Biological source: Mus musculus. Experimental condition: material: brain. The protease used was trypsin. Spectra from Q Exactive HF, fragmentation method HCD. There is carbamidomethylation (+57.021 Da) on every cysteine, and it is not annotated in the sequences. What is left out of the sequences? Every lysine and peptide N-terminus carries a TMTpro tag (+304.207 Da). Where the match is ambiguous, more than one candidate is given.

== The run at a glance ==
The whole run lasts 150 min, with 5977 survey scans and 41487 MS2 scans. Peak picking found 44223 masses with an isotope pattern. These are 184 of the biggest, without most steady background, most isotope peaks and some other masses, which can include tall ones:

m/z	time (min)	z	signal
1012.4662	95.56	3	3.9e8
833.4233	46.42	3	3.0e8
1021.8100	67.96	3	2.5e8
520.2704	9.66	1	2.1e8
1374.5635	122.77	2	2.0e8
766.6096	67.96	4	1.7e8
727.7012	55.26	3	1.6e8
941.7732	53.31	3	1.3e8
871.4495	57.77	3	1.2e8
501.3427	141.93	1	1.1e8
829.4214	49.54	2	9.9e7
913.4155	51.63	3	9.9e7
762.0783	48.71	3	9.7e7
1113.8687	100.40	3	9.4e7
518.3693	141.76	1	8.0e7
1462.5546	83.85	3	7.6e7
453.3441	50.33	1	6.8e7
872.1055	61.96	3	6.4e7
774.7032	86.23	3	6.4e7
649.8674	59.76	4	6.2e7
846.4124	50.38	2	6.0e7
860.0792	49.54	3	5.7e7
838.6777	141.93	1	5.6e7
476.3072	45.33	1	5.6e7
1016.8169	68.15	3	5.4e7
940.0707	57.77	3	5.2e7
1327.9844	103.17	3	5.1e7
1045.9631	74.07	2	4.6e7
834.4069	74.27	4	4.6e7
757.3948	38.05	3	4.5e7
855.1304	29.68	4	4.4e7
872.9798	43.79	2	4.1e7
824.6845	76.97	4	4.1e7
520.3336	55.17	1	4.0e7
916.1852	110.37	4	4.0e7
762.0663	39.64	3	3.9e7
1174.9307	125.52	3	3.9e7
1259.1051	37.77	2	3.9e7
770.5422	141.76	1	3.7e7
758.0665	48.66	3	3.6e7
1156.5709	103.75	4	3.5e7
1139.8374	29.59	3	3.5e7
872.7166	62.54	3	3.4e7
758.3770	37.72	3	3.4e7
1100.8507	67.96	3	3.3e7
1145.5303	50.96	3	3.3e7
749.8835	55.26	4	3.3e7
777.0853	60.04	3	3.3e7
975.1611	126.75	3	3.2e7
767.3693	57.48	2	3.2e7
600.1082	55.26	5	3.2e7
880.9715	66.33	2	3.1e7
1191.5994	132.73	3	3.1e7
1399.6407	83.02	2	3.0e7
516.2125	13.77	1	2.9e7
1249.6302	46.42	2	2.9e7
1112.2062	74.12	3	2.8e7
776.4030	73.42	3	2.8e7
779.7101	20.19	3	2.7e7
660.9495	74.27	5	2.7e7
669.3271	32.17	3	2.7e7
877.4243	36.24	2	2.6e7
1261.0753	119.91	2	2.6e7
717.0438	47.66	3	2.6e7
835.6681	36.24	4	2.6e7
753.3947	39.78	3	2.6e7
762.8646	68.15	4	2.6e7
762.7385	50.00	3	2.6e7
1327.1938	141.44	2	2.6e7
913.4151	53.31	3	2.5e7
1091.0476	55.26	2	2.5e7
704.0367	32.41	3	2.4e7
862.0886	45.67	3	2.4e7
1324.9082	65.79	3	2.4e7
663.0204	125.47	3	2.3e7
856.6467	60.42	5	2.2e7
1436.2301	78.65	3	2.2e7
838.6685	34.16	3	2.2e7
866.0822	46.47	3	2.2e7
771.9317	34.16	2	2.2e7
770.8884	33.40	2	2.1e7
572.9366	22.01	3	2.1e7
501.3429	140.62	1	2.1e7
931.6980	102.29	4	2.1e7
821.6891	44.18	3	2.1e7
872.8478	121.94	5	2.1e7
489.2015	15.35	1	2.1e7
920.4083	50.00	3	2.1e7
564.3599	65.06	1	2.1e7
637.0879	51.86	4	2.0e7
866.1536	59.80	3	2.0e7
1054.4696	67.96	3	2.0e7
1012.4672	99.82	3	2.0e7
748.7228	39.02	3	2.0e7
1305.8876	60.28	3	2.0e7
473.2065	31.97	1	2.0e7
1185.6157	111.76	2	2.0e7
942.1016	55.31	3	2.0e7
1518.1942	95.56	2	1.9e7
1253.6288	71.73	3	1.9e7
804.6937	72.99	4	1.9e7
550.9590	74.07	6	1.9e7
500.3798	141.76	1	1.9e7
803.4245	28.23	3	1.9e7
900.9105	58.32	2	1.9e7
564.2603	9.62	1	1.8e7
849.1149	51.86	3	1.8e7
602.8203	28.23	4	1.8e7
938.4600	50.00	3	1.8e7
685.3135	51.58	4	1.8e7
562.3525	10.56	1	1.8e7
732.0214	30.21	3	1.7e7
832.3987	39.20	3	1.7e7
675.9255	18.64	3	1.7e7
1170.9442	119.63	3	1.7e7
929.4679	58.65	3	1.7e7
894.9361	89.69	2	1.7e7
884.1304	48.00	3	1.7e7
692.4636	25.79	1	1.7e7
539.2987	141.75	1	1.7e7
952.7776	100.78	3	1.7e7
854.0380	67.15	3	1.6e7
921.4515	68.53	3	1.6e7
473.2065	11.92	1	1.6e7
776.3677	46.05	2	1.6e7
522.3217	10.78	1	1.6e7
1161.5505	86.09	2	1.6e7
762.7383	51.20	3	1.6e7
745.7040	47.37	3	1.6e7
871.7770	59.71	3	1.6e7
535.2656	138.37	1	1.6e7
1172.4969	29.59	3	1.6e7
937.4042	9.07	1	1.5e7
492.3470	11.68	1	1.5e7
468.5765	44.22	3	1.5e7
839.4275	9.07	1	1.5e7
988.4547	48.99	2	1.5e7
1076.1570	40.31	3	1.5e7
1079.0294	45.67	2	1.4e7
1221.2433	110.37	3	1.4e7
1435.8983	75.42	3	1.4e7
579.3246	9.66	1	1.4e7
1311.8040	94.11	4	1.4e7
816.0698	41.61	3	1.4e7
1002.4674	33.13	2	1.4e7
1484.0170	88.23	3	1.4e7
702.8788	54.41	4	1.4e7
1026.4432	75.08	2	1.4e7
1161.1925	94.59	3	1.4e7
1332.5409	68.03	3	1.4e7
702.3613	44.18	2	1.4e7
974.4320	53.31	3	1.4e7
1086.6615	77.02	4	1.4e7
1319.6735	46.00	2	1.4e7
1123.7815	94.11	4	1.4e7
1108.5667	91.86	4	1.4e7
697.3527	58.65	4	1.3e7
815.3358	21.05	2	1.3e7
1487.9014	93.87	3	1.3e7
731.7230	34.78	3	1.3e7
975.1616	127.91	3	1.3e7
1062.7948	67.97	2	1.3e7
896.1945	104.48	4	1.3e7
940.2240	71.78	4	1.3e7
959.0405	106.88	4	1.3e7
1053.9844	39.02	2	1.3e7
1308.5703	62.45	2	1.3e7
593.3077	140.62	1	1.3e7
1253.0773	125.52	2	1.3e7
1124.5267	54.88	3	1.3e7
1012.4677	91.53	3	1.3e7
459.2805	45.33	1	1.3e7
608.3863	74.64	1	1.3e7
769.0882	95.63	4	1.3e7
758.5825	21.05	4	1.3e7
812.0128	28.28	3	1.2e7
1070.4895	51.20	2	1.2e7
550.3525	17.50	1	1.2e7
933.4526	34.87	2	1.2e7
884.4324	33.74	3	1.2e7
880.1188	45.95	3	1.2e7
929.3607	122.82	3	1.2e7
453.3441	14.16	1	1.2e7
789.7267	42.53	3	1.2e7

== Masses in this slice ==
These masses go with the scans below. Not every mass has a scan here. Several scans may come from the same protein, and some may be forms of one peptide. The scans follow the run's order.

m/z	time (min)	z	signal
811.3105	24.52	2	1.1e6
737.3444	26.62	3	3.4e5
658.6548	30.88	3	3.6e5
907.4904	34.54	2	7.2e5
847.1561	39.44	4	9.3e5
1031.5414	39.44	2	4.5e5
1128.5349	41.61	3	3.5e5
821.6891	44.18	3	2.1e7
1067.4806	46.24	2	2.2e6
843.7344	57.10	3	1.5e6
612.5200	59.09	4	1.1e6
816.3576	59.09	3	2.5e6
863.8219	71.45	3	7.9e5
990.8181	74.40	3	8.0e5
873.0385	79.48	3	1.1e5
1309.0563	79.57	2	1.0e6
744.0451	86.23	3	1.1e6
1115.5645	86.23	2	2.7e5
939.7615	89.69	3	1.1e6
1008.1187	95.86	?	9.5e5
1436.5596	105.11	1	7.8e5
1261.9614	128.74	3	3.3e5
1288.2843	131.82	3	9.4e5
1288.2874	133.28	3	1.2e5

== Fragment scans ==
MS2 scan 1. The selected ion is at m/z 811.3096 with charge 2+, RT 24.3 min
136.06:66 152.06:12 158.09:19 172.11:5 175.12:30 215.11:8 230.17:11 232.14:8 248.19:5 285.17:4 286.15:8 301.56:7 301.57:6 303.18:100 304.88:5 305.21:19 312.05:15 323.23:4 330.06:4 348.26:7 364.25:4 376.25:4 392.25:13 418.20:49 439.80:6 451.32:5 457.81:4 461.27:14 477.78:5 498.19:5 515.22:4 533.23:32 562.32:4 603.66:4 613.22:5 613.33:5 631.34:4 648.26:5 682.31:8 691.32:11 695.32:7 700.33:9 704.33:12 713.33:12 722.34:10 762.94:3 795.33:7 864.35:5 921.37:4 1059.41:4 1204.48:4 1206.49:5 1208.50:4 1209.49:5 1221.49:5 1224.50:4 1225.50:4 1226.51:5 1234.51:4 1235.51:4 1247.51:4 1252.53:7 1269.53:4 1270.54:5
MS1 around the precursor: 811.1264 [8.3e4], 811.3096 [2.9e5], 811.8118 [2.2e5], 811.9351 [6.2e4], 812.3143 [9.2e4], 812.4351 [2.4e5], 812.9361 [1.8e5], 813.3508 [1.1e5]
Proposed sequence: SS(ph)TS(ph)FDDDAGR
P(correct): 80%
Other possibilities: SST(ph)S(ph)FDDDAGR, probability 20%
The site of the modification is ambiguous.
Peak labels, taking the likeliest candidate:
158.09,y1-NH3
175.12,y1
215.11,y2-NH3
232.14,y2
285.17,y3-H2O
286.15,y3-NH3
303.18,y3
305.21,cleaved tag
364.25,a1
392.25,b1
418.20,y4
461.27,b2-H3PO4
515.22,y5-H2O
533.23,y5
562.32,b3-H3PO4
648.26,y6
795.33,y7
864.35,y8-H3PO4

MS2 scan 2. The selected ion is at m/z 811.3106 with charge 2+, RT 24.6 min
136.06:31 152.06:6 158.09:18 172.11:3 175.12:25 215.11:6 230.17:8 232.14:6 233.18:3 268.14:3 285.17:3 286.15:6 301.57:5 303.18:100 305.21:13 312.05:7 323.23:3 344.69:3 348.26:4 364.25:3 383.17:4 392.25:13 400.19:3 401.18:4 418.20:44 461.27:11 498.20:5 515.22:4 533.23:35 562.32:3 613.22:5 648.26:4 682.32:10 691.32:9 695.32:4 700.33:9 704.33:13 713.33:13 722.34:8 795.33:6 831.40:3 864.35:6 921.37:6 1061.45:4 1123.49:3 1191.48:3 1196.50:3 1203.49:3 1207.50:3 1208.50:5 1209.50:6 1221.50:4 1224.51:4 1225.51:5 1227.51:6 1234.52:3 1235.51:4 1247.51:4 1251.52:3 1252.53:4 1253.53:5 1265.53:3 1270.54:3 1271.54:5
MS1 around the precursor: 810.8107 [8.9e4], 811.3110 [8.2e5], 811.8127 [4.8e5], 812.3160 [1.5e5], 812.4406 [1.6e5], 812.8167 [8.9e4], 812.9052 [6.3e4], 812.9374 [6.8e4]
Proposed sequence: SS(ph)TS(ph)FDDDAGR
P(correct): 75%
Other possibilities: SST(ph)S(ph)FDDDAGR, probability 20%
The site of the modification is ambiguous.
Peak labels, taking the likeliest candidate:
158.09,y1-NH3
175.12,y1
215.11,y2-NH3
232.14,y2
285.17,y3-H2O
286.15,y3-NH3
303.18,y3
305.21,cleaved tag
364.25,a1
392.25,b1
400.19,y4-H2O
401.18,y4-NH3
418.20,y4
461.27,b2-H3PO4
515.22,y5-H2O
533.23,y5
562.32,b3-H3PO4
648.26,y6
795.33,y7
864.35,y8-H3PO4

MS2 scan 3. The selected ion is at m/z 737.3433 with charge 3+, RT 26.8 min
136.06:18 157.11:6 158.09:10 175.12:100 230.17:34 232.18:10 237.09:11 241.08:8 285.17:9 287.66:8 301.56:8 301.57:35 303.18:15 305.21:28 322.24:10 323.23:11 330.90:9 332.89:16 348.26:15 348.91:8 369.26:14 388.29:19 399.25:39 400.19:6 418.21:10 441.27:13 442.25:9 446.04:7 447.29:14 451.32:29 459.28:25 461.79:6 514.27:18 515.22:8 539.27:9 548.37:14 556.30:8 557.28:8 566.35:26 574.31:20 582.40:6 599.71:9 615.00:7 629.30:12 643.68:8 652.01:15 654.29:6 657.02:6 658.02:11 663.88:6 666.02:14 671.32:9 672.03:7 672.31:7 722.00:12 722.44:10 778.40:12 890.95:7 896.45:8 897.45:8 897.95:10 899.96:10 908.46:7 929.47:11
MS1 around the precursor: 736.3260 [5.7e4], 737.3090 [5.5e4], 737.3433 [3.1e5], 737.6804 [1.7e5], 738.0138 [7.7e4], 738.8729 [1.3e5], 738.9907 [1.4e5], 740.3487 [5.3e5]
Proposed sequence: KSS(ph)TS(ph)FDDDAGRR
P(correct): 30%
Other possibilities: KS(ph)STS(ph)FDDDAGRR, probability 20%; KSS(ph)T(ph)SFDDDAGRR, probability 20%; KS(ph)ST(ph)SFDDDAGRR, probability 10%
The site of the modification is ambiguous.
Peak labels, taking the likeliest candidate:
157.11,y1-H2O
158.09,y1-NH3
175.12,y1
285.17,int. AGR
287.66,y5^2
305.21,cleaved tag
369.26,b1^2
400.19,int. DAGR
441.27,y4-H2O
442.25,y4-NH3
447.29,b3-H3PO4^2
459.28,y4
556.30,y5-H2O
557.28,y5-NH3
574.31,y5
671.32,y6-H2O
672.31,y6-NH3

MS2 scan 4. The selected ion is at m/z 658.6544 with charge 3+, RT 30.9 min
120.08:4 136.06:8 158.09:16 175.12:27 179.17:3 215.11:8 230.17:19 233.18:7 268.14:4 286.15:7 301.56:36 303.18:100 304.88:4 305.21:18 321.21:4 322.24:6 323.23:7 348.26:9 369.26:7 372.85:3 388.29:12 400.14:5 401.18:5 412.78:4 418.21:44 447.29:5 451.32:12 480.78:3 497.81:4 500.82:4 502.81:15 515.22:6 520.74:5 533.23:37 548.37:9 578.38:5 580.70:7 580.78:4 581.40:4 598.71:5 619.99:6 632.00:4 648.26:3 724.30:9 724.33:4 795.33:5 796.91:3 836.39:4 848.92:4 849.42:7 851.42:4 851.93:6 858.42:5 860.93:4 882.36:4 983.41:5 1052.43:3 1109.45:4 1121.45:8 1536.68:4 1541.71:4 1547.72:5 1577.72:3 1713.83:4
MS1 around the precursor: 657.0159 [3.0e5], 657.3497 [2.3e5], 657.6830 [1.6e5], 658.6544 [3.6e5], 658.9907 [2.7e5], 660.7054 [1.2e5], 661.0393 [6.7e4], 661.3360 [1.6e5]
Proposed sequence: KSS(ph)TSFDDDAGR
P(correct): 95%
Other possibilities: none close
Peak labels:
120.08,imm F
158.09,y1-NH3
175.12,y1
215.11,y2-NH3
286.15,y3-NH3
303.18,y3
305.21,cleaved tag
369.26,b1^2
401.18,y4-NH3
412.78,b2^2
418.21,y4
447.29,b3-H3PO4^2
497.81,b4-H3PO4^2
515.22,y5-H2O
533.23,y5
648.26,y6
795.33,y7
836.39,b9^2
882.36,y8
983.41,y9
1052.43,y10-H3PO4

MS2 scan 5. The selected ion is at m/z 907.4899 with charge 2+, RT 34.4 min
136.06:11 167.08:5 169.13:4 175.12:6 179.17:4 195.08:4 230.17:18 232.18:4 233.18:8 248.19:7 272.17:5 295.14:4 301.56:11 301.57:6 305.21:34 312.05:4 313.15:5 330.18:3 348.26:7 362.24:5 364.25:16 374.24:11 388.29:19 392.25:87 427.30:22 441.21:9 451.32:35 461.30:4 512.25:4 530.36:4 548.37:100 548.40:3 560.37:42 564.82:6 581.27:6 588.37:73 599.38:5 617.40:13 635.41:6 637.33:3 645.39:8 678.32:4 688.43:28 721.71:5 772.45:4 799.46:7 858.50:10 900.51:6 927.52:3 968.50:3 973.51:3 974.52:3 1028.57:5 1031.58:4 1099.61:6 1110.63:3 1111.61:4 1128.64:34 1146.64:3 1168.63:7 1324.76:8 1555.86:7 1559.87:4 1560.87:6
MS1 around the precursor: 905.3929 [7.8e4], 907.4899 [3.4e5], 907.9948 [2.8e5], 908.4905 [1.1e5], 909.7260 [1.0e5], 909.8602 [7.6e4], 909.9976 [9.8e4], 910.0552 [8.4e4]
Proposed sequence: SPVPSQQAS(ph)PK
P(correct): 99%
Other possibilities: none close
Peak labels:
295.14,int. PSQ-H2O
305.21,cleaved tag
313.15,int. PSQ
364.25,a1
392.25,b1
441.21,int. PSQQ
451.32,y1
461.30,a2
512.25,int. PSQQA
530.36,y2-H2O
548.37,y2
560.37,a3
564.82,y8-H3PO4^2
588.37,b3
617.40,y3-H3PO4
637.33,int. PVPSQQ
688.43,y4-H3PO4
772.45,b5
858.50,p-H3PO4^2
900.51,b6
1028.57,b7
1031.58,y7-H3PO4
1099.61,b8
1128.64,y8-H3PO4
1168.63,b9-H3PO4
1324.76,y10-H3PO4

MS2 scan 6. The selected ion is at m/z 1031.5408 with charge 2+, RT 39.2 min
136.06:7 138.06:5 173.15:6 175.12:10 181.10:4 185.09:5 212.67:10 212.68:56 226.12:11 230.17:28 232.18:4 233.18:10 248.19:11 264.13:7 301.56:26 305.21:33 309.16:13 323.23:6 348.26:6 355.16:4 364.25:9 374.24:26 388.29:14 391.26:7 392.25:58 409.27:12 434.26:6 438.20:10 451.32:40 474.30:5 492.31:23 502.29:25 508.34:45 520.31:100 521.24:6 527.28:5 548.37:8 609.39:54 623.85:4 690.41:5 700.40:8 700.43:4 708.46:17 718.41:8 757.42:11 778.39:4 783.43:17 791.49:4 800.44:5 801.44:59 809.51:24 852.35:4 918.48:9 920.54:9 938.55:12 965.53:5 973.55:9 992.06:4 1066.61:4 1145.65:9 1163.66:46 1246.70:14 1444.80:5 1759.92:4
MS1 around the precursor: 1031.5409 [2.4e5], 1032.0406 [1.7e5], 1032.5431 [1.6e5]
Proposed sequence: SQPTT(ph)PQETVTGK
P(correct): 99%
Other possibilities: none close
Peak labels:
226.12,int. QP
305.21,cleaved tag
355.16,int. PQE
364.25,a1
392.25,b1
451.32,y1
492.31,a2
502.29,b2-H2O
508.34,y2
520.31,b2
609.39,y3
623.85,y9-H3PO4^2
690.41,a4
700.40,b4-H2O
708.46,y4
718.41,b4
791.49,y5-H2O
801.44,b5-H3PO4
809.51,y5
920.54,y6-H2O
938.55,y6
1066.61,y7
1145.65,y8-H2O
1163.66,y8
1246.70,y9-H3PO4
1444.80,y11-H3PO4

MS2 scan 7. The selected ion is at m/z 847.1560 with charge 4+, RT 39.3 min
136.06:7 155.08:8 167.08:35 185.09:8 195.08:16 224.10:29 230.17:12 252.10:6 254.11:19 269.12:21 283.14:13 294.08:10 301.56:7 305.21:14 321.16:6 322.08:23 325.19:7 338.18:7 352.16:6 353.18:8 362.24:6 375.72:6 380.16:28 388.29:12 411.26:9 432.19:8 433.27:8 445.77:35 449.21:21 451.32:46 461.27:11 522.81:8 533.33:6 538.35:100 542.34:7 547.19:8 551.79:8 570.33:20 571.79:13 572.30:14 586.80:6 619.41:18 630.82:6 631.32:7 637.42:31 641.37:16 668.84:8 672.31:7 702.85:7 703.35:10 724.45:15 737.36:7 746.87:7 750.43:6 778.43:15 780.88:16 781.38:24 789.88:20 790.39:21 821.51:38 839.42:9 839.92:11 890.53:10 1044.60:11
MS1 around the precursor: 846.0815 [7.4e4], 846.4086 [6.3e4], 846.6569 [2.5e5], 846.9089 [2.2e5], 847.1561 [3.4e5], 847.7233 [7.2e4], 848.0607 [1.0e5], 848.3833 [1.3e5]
Proposed sequence: GAHAHS(ph)GPTSAGSSSVPSPGQPGS(ph)PSVSK with an M+2 precursor
P(correct): 60%
Other possibilities: GAHAHSGPT(ph)SAGSSSVPSPGQPGS(ph)PSVSK with an M+2 precursor, probability 30%; GAHAHSGPTS(ph)AGSSSVPSPGQPGS(ph)PSVSK with an M+2 precursor, probability 5%
The site of the modification is ambiguous.
Peak labels, taking the likeliest candidate:
155.08,int. GP
167.08,int. PS-H2O
185.09,int. PS
283.14,int. PGQ
305.21,cleaved tag
322.08,int. S(ph)GP
362.24,b1
411.26,y5^2
433.27,b2
445.77,y6-H3PO4^2
451.32,y1
522.81,y8-H3PO4^2
538.35,y2
542.34,a3
551.79,b9-H3PO4^2
570.33,b3
571.79,y8^2
572.30,y8^2+i
619.41,y3-H2O
630.82,b11-H3PO4^2
631.32,b11-H3PO4^2+i
637.42,y3
641.37,b4
702.85,b13-H3PO4^2
703.35,b13-H3PO4^2+i
724.45,y4
750.43,a5
778.43,b5
789.88,b15-H3PO4^2
790.39,b15-H3PO4^2+i
821.51,y5
839.42,b16-H3PO4^2
839.92,b16-H3PO4^2+i
890.53,y6-H3PO4
1044.60,y8-H3PO4

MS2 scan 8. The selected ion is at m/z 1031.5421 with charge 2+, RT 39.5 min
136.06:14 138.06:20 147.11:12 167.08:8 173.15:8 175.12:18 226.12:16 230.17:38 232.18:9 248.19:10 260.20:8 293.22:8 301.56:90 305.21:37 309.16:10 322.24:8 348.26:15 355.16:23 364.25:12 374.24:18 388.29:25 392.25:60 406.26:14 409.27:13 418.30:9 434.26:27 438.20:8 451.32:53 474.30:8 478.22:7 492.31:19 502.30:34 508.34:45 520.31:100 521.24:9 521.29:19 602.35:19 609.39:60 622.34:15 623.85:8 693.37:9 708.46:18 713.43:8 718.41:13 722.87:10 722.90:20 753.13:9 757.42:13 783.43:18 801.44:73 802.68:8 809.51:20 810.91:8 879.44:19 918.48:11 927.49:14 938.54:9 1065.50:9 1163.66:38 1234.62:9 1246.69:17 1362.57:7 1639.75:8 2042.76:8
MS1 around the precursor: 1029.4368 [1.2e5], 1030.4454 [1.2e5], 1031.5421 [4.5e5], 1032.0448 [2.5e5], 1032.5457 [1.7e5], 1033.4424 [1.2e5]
Same precursor as scan 6 and at about the same time. Recurring here: scan 6's b4, y1, y2, y3, y4, y5, y6 and y8.
Proposed sequence: SQPTT(ph)PQETVTGK
P(correct): 99%
Other possibilities: none close
Peak labels:
226.12,int. QP
305.21,cleaved tag
355.16,int. PQE
364.25,a1
392.25,b1
451.32,y1
492.31,a2
502.30,b2-H2O
508.34,y2
520.31,b2
609.39,y3
623.85,y9-H3PO4^2
708.46,y4
718.41,b4
722.90,y11-H3PO4^2
801.44,b5-H3PO4
809.51,y5
938.54,y6
1163.66,y8
1246.69,y9-H3PO4

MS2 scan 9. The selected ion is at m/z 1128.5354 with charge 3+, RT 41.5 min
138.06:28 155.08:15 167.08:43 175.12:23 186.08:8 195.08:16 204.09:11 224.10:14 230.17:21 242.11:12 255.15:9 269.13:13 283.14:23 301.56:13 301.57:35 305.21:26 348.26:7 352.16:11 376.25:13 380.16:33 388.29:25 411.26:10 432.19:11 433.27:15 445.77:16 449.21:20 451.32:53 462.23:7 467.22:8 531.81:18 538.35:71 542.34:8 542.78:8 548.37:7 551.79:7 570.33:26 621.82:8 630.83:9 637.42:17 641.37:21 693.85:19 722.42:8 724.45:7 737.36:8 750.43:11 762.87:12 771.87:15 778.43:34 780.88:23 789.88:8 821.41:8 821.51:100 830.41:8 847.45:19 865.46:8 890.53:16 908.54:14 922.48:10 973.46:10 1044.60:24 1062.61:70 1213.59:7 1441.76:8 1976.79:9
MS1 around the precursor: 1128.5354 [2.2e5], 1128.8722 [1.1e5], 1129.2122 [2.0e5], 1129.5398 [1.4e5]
Proposed sequence: GAHAHSGPT(ph)SAGSSSVPS(ph)PGQPGSPSVSK
P(correct): 75%
Other possibilities: GAHAHSGPTS(ph)AGSSSVPS(ph)PGQPGSPSVSK, probability 10%
The site of the modification is ambiguous.
Peak labels, taking the likeliest candidate:
155.08,int. GP
224.10,int. SGP-H2O
242.11,int. SGP
283.14,int. PGQ
305.21,cleaved tag
411.26,y5^2
433.27,b2
445.77,y6-H2O^2
451.32,y1
531.81,y8^2
538.35,y2
542.34,a3
551.79,b9-H3PO4^2
570.33,b3
630.83,b11-H3PO4^2
637.42,y3
641.37,b4
724.45,y4
750.43,a5
778.43,b5
789.88,b15-H3PO4^2
821.51,y5
847.45,b6-H2O
865.46,b6
890.53,y6-H2O
908.54,y6
922.48,b7
1044.60,y8-H2O
1062.61,y8

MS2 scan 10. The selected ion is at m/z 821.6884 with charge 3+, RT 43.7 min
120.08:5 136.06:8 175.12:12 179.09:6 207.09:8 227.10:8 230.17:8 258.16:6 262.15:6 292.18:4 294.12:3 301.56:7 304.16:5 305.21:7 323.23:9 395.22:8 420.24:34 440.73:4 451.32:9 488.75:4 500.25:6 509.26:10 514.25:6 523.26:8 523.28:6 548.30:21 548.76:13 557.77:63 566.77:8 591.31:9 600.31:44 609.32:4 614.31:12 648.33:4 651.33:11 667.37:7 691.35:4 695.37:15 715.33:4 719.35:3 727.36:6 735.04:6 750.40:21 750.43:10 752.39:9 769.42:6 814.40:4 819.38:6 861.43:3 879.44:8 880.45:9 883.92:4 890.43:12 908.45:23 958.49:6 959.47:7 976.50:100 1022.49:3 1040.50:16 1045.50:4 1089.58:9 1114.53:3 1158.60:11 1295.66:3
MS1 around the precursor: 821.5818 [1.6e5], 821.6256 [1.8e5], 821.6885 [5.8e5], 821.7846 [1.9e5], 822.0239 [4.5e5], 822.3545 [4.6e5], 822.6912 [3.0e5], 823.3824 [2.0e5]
Proposed sequence: DQFGSS(ph)HS(ph)LPEVQQHM(ox)R
P(correct): 55%
Other possibilities: DQFGS(ph)SHS(ph)LPEVQQHM(ox)R, probability 45%
The site of the modification is ambiguous.
Peak labels, taking the likeliest candidate:
120.08,imm F
175.12,y1
258.16,y2-CH4SO
305.21,cleaved tag
395.22,y3-CH4SO
420.24,b1
523.26,b7-H3PO4^2
523.28,y4-CH4SO
548.30,b2
651.33,y5-CH4SO
667.37,a3
695.37,b3
715.33,y5
719.35,int. PEVQQH
750.40,y6-CH4SO
752.39,b4
814.40,y6
879.44,y7-CH4SO
880.45,y7-CH4SO+i
908.45,b6-H3PO4
976.50,y8-CH4SO
1022.49,y8-H2O
1040.50,y8
1045.50,b7-H3PO4
1089.58,y9-CH4SO

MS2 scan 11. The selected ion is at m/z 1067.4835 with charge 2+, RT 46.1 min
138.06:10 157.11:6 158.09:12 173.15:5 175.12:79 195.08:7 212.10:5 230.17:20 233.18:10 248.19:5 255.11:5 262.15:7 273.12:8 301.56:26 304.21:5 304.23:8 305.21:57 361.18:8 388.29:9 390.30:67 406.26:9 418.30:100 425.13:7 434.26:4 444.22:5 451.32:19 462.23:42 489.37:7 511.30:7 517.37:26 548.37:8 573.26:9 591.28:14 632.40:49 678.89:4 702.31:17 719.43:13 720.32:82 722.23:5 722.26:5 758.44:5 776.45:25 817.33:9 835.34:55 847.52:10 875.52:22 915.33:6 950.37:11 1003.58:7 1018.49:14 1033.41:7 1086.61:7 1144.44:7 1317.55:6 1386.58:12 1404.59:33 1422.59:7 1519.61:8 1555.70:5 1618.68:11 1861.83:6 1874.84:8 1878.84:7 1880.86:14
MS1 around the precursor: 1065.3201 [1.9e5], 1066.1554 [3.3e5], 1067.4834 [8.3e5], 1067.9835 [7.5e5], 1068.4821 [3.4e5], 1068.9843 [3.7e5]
Proposed sequence: IVDSGVQT(ph)DDEETADR
P(correct): 99%
Other possibilities: none close
Peak labels:
157.11,y1-H2O
158.09,y1-NH3
175.12,y1
273.12,y2-NH3
305.21,cleaved tag
361.18,y3
390.30,a1
418.30,b1
444.22,y4-H2O
462.23,y4
489.37,a2
517.37,b2
573.26,y5-H2O
591.28,y5
632.40,b3
702.31,y6-H2O
719.43,b4
720.32,y6
758.44,b5-H2O
776.45,b5
817.33,y7-H2O
835.34,y7
847.52,a6
875.52,b6
950.37,y8
1003.58,b7
1018.49,p-H3PO4^2
1033.41,y9-H3PO4
1086.61,b8-H3PO4
1317.55,y12-H3PO4
1404.59,y13-H3PO4
1519.61,y14-H3PO4
1618.68,y15-H3PO4

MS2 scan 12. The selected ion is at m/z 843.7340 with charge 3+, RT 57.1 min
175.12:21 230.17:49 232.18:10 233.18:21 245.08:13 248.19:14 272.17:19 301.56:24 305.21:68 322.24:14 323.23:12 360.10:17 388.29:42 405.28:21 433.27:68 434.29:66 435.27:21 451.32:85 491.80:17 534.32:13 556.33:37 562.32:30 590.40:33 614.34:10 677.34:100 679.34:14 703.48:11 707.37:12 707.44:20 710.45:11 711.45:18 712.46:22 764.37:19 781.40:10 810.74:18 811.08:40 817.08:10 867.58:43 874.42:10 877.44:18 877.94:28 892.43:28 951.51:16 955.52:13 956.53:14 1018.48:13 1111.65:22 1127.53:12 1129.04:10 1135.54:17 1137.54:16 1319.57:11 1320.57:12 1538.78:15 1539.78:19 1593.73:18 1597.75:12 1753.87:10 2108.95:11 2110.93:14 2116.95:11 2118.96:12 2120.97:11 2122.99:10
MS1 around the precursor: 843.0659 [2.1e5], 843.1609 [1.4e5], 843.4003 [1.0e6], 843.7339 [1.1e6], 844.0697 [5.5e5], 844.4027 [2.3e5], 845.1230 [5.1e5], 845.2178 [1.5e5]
Proposed sequence: QEDSQGS(ph)GEDEDFIRK with an M+1 precursor
P(correct): 99%
Other possibilities: none close
Peak labels:
245.08,int. ED
305.21,cleaved tag
360.10,int. DED
405.28,a1
433.27,b1
434.29,y4^2
451.32,y1
491.80,y5^2
534.32,a2
556.33,y6^2
562.32,b2
590.40,y2-NH3
677.34,b3
703.48,y3-NH3
764.37,b4
810.74,p-H3PO4^3
811.08,p-H3PO4^3+i
867.58,y4
874.42,b5-H2O
877.44,y13-H3PO4^2
877.94,y13-H3PO4^2+i
892.43,b5
1018.48,b7-H3PO4
1111.65,y6
1319.57,b10-H3PO4
1320.57,b10-H3PO4+i
1538.78,y11-H3PO4
1539.78,y11-H3PO4+i
1753.87,y13-H3PO4

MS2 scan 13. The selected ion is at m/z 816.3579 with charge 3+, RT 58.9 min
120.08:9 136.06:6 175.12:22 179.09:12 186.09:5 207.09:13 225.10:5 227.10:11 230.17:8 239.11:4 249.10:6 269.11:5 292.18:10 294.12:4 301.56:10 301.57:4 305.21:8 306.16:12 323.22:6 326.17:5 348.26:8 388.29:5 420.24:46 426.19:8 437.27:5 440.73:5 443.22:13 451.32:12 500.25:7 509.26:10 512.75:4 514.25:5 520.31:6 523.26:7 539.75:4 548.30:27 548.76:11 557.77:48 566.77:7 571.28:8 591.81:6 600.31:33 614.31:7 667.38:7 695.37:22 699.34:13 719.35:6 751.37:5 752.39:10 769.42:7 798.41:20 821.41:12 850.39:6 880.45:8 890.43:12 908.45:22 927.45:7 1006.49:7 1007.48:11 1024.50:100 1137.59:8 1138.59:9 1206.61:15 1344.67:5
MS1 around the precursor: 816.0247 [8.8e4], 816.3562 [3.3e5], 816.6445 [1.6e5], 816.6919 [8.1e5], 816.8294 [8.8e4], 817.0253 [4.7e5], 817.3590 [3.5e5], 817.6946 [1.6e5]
Proposed sequence: DQFGS(ph)SHS(ph)LPEVQQHMR
P(correct): 70%
Other possibilities: DQFGSS(ph)HS(ph)LPEVQQHMR, probability 25%
The site of the modification is ambiguous.
Peak labels, taking the likeliest candidate:
120.08,imm F
175.12,y1
207.09,int. SH-H2O
225.10,int. SH
227.10,int. PE
269.11,int. HM
305.21,cleaved tag
306.16,y2
326.17,int. PEV
420.24,b1
426.19,y3-NH3
443.22,y3
512.75,y8^2
520.31,a2
523.26,b7-H3PO4^2
548.30,b2
571.28,y4
667.38,a3
695.37,b3
699.34,y5
719.35,int. PEVQQH
752.39,b4
798.41,y6
821.41,b5-H3PO4
908.45,b6-H3PO4
927.45,y7
1006.49,y8-H2O
1007.48,y8-NH3
1024.50,y8
1137.59,y9
1138.59,y9+i
1206.61,y10-H3PO4

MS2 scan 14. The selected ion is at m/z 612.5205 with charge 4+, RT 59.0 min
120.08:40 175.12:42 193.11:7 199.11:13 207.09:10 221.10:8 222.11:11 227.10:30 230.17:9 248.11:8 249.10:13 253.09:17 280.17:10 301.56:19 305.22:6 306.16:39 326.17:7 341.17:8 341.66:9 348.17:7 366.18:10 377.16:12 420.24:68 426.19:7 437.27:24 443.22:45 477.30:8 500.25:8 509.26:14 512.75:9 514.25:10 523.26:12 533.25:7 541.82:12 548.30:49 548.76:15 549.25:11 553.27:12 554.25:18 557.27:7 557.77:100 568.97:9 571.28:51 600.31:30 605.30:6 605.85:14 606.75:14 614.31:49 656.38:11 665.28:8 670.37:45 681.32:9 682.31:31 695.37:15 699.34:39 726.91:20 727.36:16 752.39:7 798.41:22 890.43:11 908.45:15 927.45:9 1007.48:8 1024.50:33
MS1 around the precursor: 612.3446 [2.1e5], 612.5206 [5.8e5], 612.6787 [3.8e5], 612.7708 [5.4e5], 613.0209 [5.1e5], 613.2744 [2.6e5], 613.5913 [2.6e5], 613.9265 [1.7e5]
Proposed sequence: DQFGS(ph)SHS(ph)LPEVQQHMR
P(correct): 50%
Other possibilities: DQFGSS(ph)HS(ph)LPEVQQHMR, probability 45%
The site of the modification is ambiguous.
Peak labels, taking the likeliest candidate:
120.08,imm F
175.12,y1
199.11,int. PE-CO
222.11,y3^2
227.10,int. PE
305.22,cleaved tag
306.16,y2
326.17,int. PEV
341.66,y5-NH3^2
420.24,b1
426.19,y3-NH3
443.22,y3
512.75,y8^2
523.26,b7-H3PO4^2
548.30,b2
553.27,y4-H2O
554.25,y4-NH3
571.28,y4
606.75,b8-H3PO4^2
682.31,y5-NH3
695.37,b3
699.34,y5
752.39,b4
798.41,y6
908.45,b6-H3PO4
927.45,y7
1007.48,y8-NH3
1024.50,y8

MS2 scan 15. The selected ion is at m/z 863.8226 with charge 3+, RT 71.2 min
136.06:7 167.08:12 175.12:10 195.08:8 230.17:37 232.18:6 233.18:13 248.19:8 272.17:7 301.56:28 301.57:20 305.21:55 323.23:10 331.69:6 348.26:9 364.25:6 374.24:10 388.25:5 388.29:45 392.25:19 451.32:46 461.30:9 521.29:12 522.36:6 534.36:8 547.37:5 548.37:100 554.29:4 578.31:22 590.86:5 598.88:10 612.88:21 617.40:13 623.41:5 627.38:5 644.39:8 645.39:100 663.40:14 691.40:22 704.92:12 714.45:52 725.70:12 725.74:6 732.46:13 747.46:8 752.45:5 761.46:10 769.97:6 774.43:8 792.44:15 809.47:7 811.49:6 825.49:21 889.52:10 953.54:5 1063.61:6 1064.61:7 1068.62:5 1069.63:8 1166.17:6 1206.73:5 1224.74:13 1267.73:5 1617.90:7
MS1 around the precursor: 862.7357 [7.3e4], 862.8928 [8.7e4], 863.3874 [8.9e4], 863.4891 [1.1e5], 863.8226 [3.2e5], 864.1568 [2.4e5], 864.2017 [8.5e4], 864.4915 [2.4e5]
Proposed sequence: SEGITKPSLQQPS(ph)PK
P(correct): 99%
Other possibilities: none close
Peak labels:
305.21,cleaved tag
364.25,a1
392.25,b1
451.32,y1
521.29,b2
534.36,int. TK
548.37,y2
554.29,int. PSLQQ
578.31,b3
612.88,b6^2
617.40,y3-H3PO4
663.40,a4
691.40,b4
704.92,b8^2
714.45,y4-H3PO4
752.45,b9-H2O^2
761.46,b9^2
774.43,b5-H2O
792.44,b5
825.49,b10^2
889.52,b11^2
1206.73,b6-H2O
1224.74,b6
1267.73,y9-H3PO4

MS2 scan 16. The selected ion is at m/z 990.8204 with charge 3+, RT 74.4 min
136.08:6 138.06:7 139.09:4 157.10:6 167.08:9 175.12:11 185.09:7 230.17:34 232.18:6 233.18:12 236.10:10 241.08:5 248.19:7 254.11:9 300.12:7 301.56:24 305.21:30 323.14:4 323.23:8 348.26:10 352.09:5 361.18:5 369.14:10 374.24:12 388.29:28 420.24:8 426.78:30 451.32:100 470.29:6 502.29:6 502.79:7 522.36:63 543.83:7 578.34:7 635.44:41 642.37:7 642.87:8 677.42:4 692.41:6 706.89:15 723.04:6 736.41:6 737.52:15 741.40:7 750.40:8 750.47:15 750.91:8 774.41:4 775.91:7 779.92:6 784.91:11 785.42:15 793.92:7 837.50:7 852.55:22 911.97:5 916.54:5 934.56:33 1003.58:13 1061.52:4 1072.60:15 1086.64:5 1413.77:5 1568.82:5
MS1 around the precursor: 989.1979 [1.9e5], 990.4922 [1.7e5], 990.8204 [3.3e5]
Proposed sequence: KDSFS(ph)QESSPSS(ph)PSDLAK with an M+1 precursor
P(correct): 98%
Other possibilities: none close
Peak labels:
157.10,int. SP-CO
167.08,int. SP-H2O
185.09,int. SP
300.12,int. PSD
305.21,cleaved tag
352.09,int. PSS(ph)
426.78,b2^2
451.32,y1
470.29,b3^2
502.29,y7-H3PO4^2
502.79,y7-H3PO4^2+i
522.36,y2
543.83,b4^2
578.34,b5-H3PO4^2
635.44,y3
642.37,b6-H3PO4^2
642.87,b6-H3PO4^2+i
706.89,b7-H3PO4^2
737.52,b1
750.40,b8-H3PO4^2
750.47,y4
750.91,b8-H3PO4^2+i
793.92,b9-H3PO4^2
837.50,y5
852.55,b2
916.54,y6-H2O
934.56,y6
1003.58,y7-H3PO4
1086.64,b4

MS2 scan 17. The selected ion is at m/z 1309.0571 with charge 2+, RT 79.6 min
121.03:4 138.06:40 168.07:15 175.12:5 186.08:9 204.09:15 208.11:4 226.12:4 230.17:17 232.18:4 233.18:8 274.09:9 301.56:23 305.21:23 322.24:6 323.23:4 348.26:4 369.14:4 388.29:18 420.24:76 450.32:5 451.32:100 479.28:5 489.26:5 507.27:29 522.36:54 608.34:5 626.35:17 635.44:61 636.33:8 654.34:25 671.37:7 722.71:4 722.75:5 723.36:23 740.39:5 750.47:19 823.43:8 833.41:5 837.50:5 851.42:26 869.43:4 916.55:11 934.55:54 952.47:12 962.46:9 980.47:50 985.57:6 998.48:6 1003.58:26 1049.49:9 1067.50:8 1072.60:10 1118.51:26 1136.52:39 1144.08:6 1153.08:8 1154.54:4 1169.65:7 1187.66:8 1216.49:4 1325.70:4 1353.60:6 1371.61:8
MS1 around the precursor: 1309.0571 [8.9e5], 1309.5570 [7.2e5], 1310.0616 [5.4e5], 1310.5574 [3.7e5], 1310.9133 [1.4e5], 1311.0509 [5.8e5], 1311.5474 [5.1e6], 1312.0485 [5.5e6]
Proposed sequence: DSFSQES(ph)S(ph)PSS(ph)PSDLAK
P(correct): 85%
Other possibilities: DSFS(ph)QESS(ph)PSS(ph)PSDLAK, probability 5%
The site of the modification is ambiguous.
Peak labels, taking the likeliest candidate:
305.21,cleaved tag
420.24,b1
451.32,y1
479.28,a2
489.26,b2-H2O
507.27,b2
522.36,y2
626.35,a3
635.44,y3
636.33,b3-H2O
654.34,b3
723.36,b4-H2O
750.47,y4
837.50,y5
851.42,b5-H2O
869.43,b5
916.55,y6-H2O
934.55,y6
980.47,b6-H2O
998.48,b6
1003.58,y7-H3PO4
1067.50,b7-H3PO4
1187.66,y9-H3PO4

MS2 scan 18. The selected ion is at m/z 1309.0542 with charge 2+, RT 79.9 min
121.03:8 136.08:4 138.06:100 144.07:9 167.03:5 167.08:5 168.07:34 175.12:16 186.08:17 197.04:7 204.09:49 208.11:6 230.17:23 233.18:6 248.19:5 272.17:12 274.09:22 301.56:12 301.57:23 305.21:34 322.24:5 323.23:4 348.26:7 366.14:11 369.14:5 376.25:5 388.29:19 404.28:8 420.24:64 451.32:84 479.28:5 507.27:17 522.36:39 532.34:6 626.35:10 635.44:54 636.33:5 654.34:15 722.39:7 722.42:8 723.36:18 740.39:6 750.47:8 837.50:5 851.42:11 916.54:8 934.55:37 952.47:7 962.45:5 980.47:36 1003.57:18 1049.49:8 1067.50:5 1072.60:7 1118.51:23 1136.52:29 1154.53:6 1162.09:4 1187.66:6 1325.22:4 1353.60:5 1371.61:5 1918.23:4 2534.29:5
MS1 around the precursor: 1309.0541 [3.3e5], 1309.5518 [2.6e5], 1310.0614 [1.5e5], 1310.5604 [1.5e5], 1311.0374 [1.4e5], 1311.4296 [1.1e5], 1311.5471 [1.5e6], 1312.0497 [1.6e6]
Same precursor as scan 17 and at about the same time. A modification may sit on another residue here, which would move the fragments between the two sites. Recurring here: scan 17's b2, b3, y1, y2, y3, y4, y5 and y6.
Proposed sequence: DSFS(ph)QESS(ph)PSS(ph)PSDLAK
P(correct): 75%
Other possibilities: DSFS(ph)QESSPS(ph)S(ph)PSDLAK, probability 20%
The site of the modification is ambiguous.
Peak labels, taking the likeliest candidate:
305.21,cleaved tag
420.24,b1
451.32,y1
479.28,a2
507.27,b2
522.36,y2
626.35,a3
635.44,y3
636.33,b3-H2O
654.34,b3
723.36,b4-H3PO4
750.47,y4
837.50,y5
851.42,b5-H3PO4
916.54,y6-H2O
934.55,y6
980.47,b6-H3PO4
1003.57,y7-H3PO4
1067.50,b7-H3PO4
1187.66,y9-H3PO4

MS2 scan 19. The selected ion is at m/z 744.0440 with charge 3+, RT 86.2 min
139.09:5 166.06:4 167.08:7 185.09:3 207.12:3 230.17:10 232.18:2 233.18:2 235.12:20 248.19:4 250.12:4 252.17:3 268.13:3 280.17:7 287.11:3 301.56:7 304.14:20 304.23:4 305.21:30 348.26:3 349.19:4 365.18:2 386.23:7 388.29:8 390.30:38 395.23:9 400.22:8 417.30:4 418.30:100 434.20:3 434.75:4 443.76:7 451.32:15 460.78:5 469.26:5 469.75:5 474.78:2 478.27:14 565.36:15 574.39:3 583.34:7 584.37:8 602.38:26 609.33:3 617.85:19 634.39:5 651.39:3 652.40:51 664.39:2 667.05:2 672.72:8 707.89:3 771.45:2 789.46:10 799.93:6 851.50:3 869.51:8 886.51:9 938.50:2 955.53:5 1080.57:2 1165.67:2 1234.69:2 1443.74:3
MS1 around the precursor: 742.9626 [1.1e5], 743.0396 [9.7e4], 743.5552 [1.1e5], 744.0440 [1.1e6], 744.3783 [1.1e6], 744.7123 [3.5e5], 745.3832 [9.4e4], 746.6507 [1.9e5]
Proposed sequence: LPSPTS(ph)PLS(ph)PHSNK
P(correct): 85%
Other possibilities: LPSPT(ph)SPLS(ph)PHSNK, probability 10%
The site of the modification is ambiguous.
Peak labels, taking the likeliest candidate:
167.08,int. PS-H2O
185.09,int. PS
207.12,int. PH-CO
235.12,int. PH
305.21,cleaved tag
386.23,y4-H2O^2
390.30,a1
395.23,y4^2
418.30,b1
434.75,y5-H2O^2
443.76,y5^2
451.32,y1
478.27,y6-H3PO4^2
565.36,y2
574.39,a3
583.34,y8-H3PO4^2
584.37,b3-H2O
602.38,b3
634.39,y3-H2O
652.40,y3
771.45,y4-H2O
789.46,y4
869.51,b6-H3PO4
886.51,y5
955.53,y6-H3PO4
1165.67,y8-H3PO4

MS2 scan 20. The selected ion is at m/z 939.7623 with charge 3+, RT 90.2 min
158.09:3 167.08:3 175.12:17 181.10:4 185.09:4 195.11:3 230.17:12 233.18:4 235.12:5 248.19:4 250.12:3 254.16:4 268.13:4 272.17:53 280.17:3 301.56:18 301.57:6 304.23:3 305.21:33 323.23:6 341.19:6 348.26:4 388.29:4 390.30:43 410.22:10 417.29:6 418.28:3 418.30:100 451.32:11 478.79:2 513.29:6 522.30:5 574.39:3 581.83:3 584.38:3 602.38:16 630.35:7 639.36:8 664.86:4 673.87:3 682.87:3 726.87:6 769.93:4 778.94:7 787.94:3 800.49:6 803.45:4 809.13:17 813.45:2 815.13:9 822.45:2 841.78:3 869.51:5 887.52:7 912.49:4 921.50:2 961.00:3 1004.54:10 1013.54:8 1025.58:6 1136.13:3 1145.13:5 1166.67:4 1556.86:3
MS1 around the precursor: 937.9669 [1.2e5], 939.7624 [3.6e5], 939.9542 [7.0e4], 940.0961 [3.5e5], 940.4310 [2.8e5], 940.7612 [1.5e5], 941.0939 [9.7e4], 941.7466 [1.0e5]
Proposed sequence: LPSPTSPLS(ph)PHS(ph)NKS(ph)S(ph)PR
P(correct): 75%
Other possibilities: none close
Peak labels:
158.09,y1-NH3
167.08,int. PS-H2O
175.12,y1
185.09,int. PS
235.12,int. PH
254.16,y2-H2O
272.17,y2
305.21,cleaved tag
341.19,y3-H3PO4
390.30,a1
418.30,b1
574.39,a3
584.38,b3-H2O
602.38,b3
800.49,b5
869.51,b6-H2O
887.52,b6
1166.67,b9-H3PO4

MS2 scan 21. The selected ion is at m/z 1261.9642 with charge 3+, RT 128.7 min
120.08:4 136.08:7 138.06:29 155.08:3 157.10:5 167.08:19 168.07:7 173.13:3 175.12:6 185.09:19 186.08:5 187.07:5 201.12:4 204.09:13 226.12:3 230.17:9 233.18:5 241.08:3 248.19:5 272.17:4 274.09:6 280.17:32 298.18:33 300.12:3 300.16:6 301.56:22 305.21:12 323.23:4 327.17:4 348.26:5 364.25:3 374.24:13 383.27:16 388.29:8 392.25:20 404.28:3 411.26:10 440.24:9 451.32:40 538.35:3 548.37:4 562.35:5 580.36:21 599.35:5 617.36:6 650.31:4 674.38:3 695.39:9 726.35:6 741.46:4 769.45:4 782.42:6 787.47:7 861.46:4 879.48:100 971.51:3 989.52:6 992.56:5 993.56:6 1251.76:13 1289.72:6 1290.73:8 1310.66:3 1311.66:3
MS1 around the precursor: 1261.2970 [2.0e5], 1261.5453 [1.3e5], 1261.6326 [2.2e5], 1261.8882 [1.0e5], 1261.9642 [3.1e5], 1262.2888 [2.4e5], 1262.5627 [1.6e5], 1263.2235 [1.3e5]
Proposed sequence: SPQGLSDTGYSSDGISGS(ph)LGEIPSLIPSDEK with an M+2 precursor
P(correct): 25%
Other possibilities: SPQGLSDTGYSSDGIS(ph)GSLGEIPSLIPSDEK with an M+2 precursor, probability 20%; SPQGLSDTGYSS(ph)DGISGSLGEIPSLIPSDEK with an M+2 precursor, probability 20%; SPQGLSDTGYS(ph)SDGISGSLGEIPSLIPSDEK with an M+2 precursor, probability 15%
The site of the modification is ambiguous.
Peak labels, taking the likeliest candidate:
136.08,imm Y
157.10,int. PS-CO
167.08,int. PS-H2O
173.13,int. LS-CO
185.09,int. PS
187.07,int. GE
201.12,int. LS
226.12,int. PQ
280.17,int. IPS-H2O
298.18,int. IPS
300.12,int. PSD
300.16,int. LGE
305.21,cleaved tag
364.25,a1
392.25,b1
411.26,int. IPSL
440.24,y5^2
451.32,y1
562.35,y2-H2O
580.36,y2
599.35,b3-H2O
617.36,b3
674.38,b4
695.39,y3
769.45,b5-H2O
782.42,y4
787.47,b5
861.46,y5-H2O
879.48,y5
971.51,b7-H2O
989.52,b7
992.56,y6
993.56,y6+i
1289.72,y9
1290.73,y9+i
1310.66,b10
1311.66,b10+i

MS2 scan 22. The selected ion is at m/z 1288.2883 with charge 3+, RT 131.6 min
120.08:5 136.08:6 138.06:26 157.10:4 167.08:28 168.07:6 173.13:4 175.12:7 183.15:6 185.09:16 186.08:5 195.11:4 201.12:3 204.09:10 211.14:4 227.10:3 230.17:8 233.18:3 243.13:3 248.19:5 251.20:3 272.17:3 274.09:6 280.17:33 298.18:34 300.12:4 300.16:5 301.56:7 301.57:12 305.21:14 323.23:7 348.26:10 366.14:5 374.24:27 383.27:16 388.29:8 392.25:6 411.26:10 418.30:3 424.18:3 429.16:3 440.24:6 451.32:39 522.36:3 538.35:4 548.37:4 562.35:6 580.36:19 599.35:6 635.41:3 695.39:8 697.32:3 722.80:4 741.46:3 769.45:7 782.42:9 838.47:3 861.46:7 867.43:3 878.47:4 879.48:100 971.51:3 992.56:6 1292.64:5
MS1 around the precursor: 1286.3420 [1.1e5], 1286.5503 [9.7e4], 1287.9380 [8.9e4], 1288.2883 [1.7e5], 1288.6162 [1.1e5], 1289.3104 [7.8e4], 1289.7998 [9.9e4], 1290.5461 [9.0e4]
Proposed sequence: S(ph)PQGLSDTGYSSDGISGSLGEIPS(ph)LIPSDEK with an M+1 precursor
P(correct): 25%
Other possibilities: S(ph)PQGLSDTGYSSDGISGS(ph)LGEIPSLIPSDEK with an M+1 precursor, probability 20%; S(ph)PQGLSDTGYSSDGIS(ph)GSLGEIPSLIPSDEK with an M+1 precursor, probability 15%; S(ph)PQGLSDTGYSS(ph)DGISGSLGEIPSLIPSDEK with an M+1 precursor, probability 15%
The site of the modification is ambiguous.
Peak labels, taking the likeliest candidate:
136.08,imm Y
280.17,int. IPS-H2O
298.18,int. IPS
300.12,int. PSD
300.16,int. LGE
305.21,cleaved tag
411.26,int. LIPS
429.16,int. PSDE
440.24,y5^2
451.32,y1
562.35,y2-H2O
580.36,y2
599.35,b3-H3PO4
695.39,y3
697.32,b3
769.45,b5-H3PO4
782.42,y4
861.46,y5-H2O
867.43,b5
879.48,y5
971.51,b7-H3PO4
992.56,y6
1292.64,b10-H3PO4

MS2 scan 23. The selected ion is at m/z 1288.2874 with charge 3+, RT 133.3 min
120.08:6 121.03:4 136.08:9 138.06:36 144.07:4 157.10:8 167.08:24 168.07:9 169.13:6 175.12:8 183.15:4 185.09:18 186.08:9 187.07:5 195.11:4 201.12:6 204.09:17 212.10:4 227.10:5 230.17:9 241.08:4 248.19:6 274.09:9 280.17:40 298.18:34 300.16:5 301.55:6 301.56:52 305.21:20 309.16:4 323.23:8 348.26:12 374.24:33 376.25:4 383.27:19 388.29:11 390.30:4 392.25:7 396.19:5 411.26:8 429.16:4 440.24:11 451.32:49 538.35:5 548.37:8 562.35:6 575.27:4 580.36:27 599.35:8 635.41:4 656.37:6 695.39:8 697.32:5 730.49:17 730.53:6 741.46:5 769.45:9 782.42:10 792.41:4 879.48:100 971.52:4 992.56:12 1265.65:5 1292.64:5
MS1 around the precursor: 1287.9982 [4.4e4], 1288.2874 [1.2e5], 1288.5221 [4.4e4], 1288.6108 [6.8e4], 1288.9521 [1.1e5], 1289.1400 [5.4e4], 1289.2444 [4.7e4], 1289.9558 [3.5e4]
Proposed sequence: S(ph)PQGLSDTGYSSDGISGS(ph)LGEIPSLIPSDEK with an M+1 precursor
P(correct): 20%
Other possibilities: S(ph)PQGLSDTGYSSDGISGSLGEIPS(ph)LIPSDEK with an M+1 precursor, probability 20%; S(ph)PQGLSDTGYSSDGIS(ph)GSLGEIPSLIPSDEK with an M+1 precursor, probability 15%; S(ph)PQGLSDTGYSS(ph)DGISGSLGEIPSLIPSDEK with an M+1 precursor, probability 15%
The site of the modification is ambiguous.
Peak labels, taking the likeliest candidate:
136.08,imm Y
280.17,int. IPS-H2O
298.18,int. IPS
300.16,int. LGE
305.21,cleaved tag
411.26,int. IPSL
429.16,int. PSDE
440.24,y5^2
451.32,y1
562.35,y2-H2O
580.36,y2
599.35,b3-H3PO4
656.37,b4-H3PO4
695.39,y3
697.32,b3
769.45,b5-H3PO4
782.42,y4
879.48,y5
971.52,b7-H3PO4
992.56,y6
1292.64,b10-H3PO4

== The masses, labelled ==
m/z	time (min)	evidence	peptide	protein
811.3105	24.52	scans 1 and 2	SS(ph)TS(ph)FDDDAGR (site uncertain)	Pclo
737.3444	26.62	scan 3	KSS(ph)TS(ph)FDDDAGRR (site uncertain)	Pclo
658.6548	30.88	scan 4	KSS(ph)TSFDDDAGR	Pclo
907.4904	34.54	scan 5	SPVPSQQAS(ph)PK	Pclo
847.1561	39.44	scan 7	GAHAHS(ph)GPTSAGSSSVPSPGQPGS(ph)PSVSK with an M+2 precursor (site uncertain)	Pclo
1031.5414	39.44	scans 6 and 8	SQPTT(ph)PQETVTGK	Pclo
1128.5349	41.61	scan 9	GAHAHSGPT(ph)SAGSSSVPS(ph)PGQPGSPSVSK (site uncertain)	Pclo
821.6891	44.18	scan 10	DQFGSS(ph)HS(ph)LPEVQQHM(ox)R (site uncertain)	Pclo
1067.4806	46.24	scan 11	IVDSGVQT(ph)DDEETADR	Pclo
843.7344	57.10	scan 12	QEDSQGS(ph)GEDEDFIRK with an M+1 precursor	Pclo
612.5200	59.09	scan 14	DQFGS(ph)SHS(ph)LPEVQQHMR (site uncertain)	Pclo
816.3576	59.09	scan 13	DQFGS(ph)SHS(ph)LPEVQQHMR (site uncertain)	Pclo
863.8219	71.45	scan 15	SEGITKPSLQQPS(ph)PK	Pclo
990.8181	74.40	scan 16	KDSFS(ph)QESSPSS(ph)PSDLAK with an M+1 precursor	Pclo
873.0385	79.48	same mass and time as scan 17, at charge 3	DSFSQES(ph)S(ph)PSS(ph)PSDLAK (site uncertain)	Pclo
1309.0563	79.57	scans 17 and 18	DSFSQES(ph)S(ph)PSS(ph)PSDLAK (site uncertain)	Pclo
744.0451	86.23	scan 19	LPSPTS(ph)PLS(ph)PHSNK (site uncertain)	Pclo
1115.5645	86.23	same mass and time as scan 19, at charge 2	LPSPTS(ph)PLS(ph)PHSNK (site uncertain)	Pclo
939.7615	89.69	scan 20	LPSPTSPLS(ph)PHS(ph)NKS(ph)S(ph)PR (uncertain)	Pclo, if the peptide is right
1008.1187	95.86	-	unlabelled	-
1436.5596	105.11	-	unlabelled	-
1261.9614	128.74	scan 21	SPQGLSDTGYSSDGISGS(ph)LGEIPSLIPSDEK with an M+2 precursor (site uncertain)	Pclo
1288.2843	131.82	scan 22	S(ph)PQGLSDTGYSSDGISGSLGEIPS(ph)LIPSDEK with an M+1 precursor (only a guess)	Pclo, if the peptide is right
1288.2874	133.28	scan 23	S(ph)PQGLSDTGYSSDGISGS(ph)LGEIPSLIPSDEK with an M+1 precursor (only a guess)	Pclo, if the peptide is right

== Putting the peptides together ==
- Scans 1, 2, 3, 4, 5, 6, 7, 8, 9, 10, 11, 12, 13, 14, 15, 16, 17, 18, 19 and 21: 14 peptides of Protein piccolo (Pclo, Q9QYX7). These scans cover residues 200-214, 617-627, 856-868, 1292-1322, 1330-1347, 1478-1493, 1549-1561, 2487-2500, 3369-3384, 4318-4334 and 4575-4603 of its 5068 residues. Scans 20, 22 and 23 may belong here too.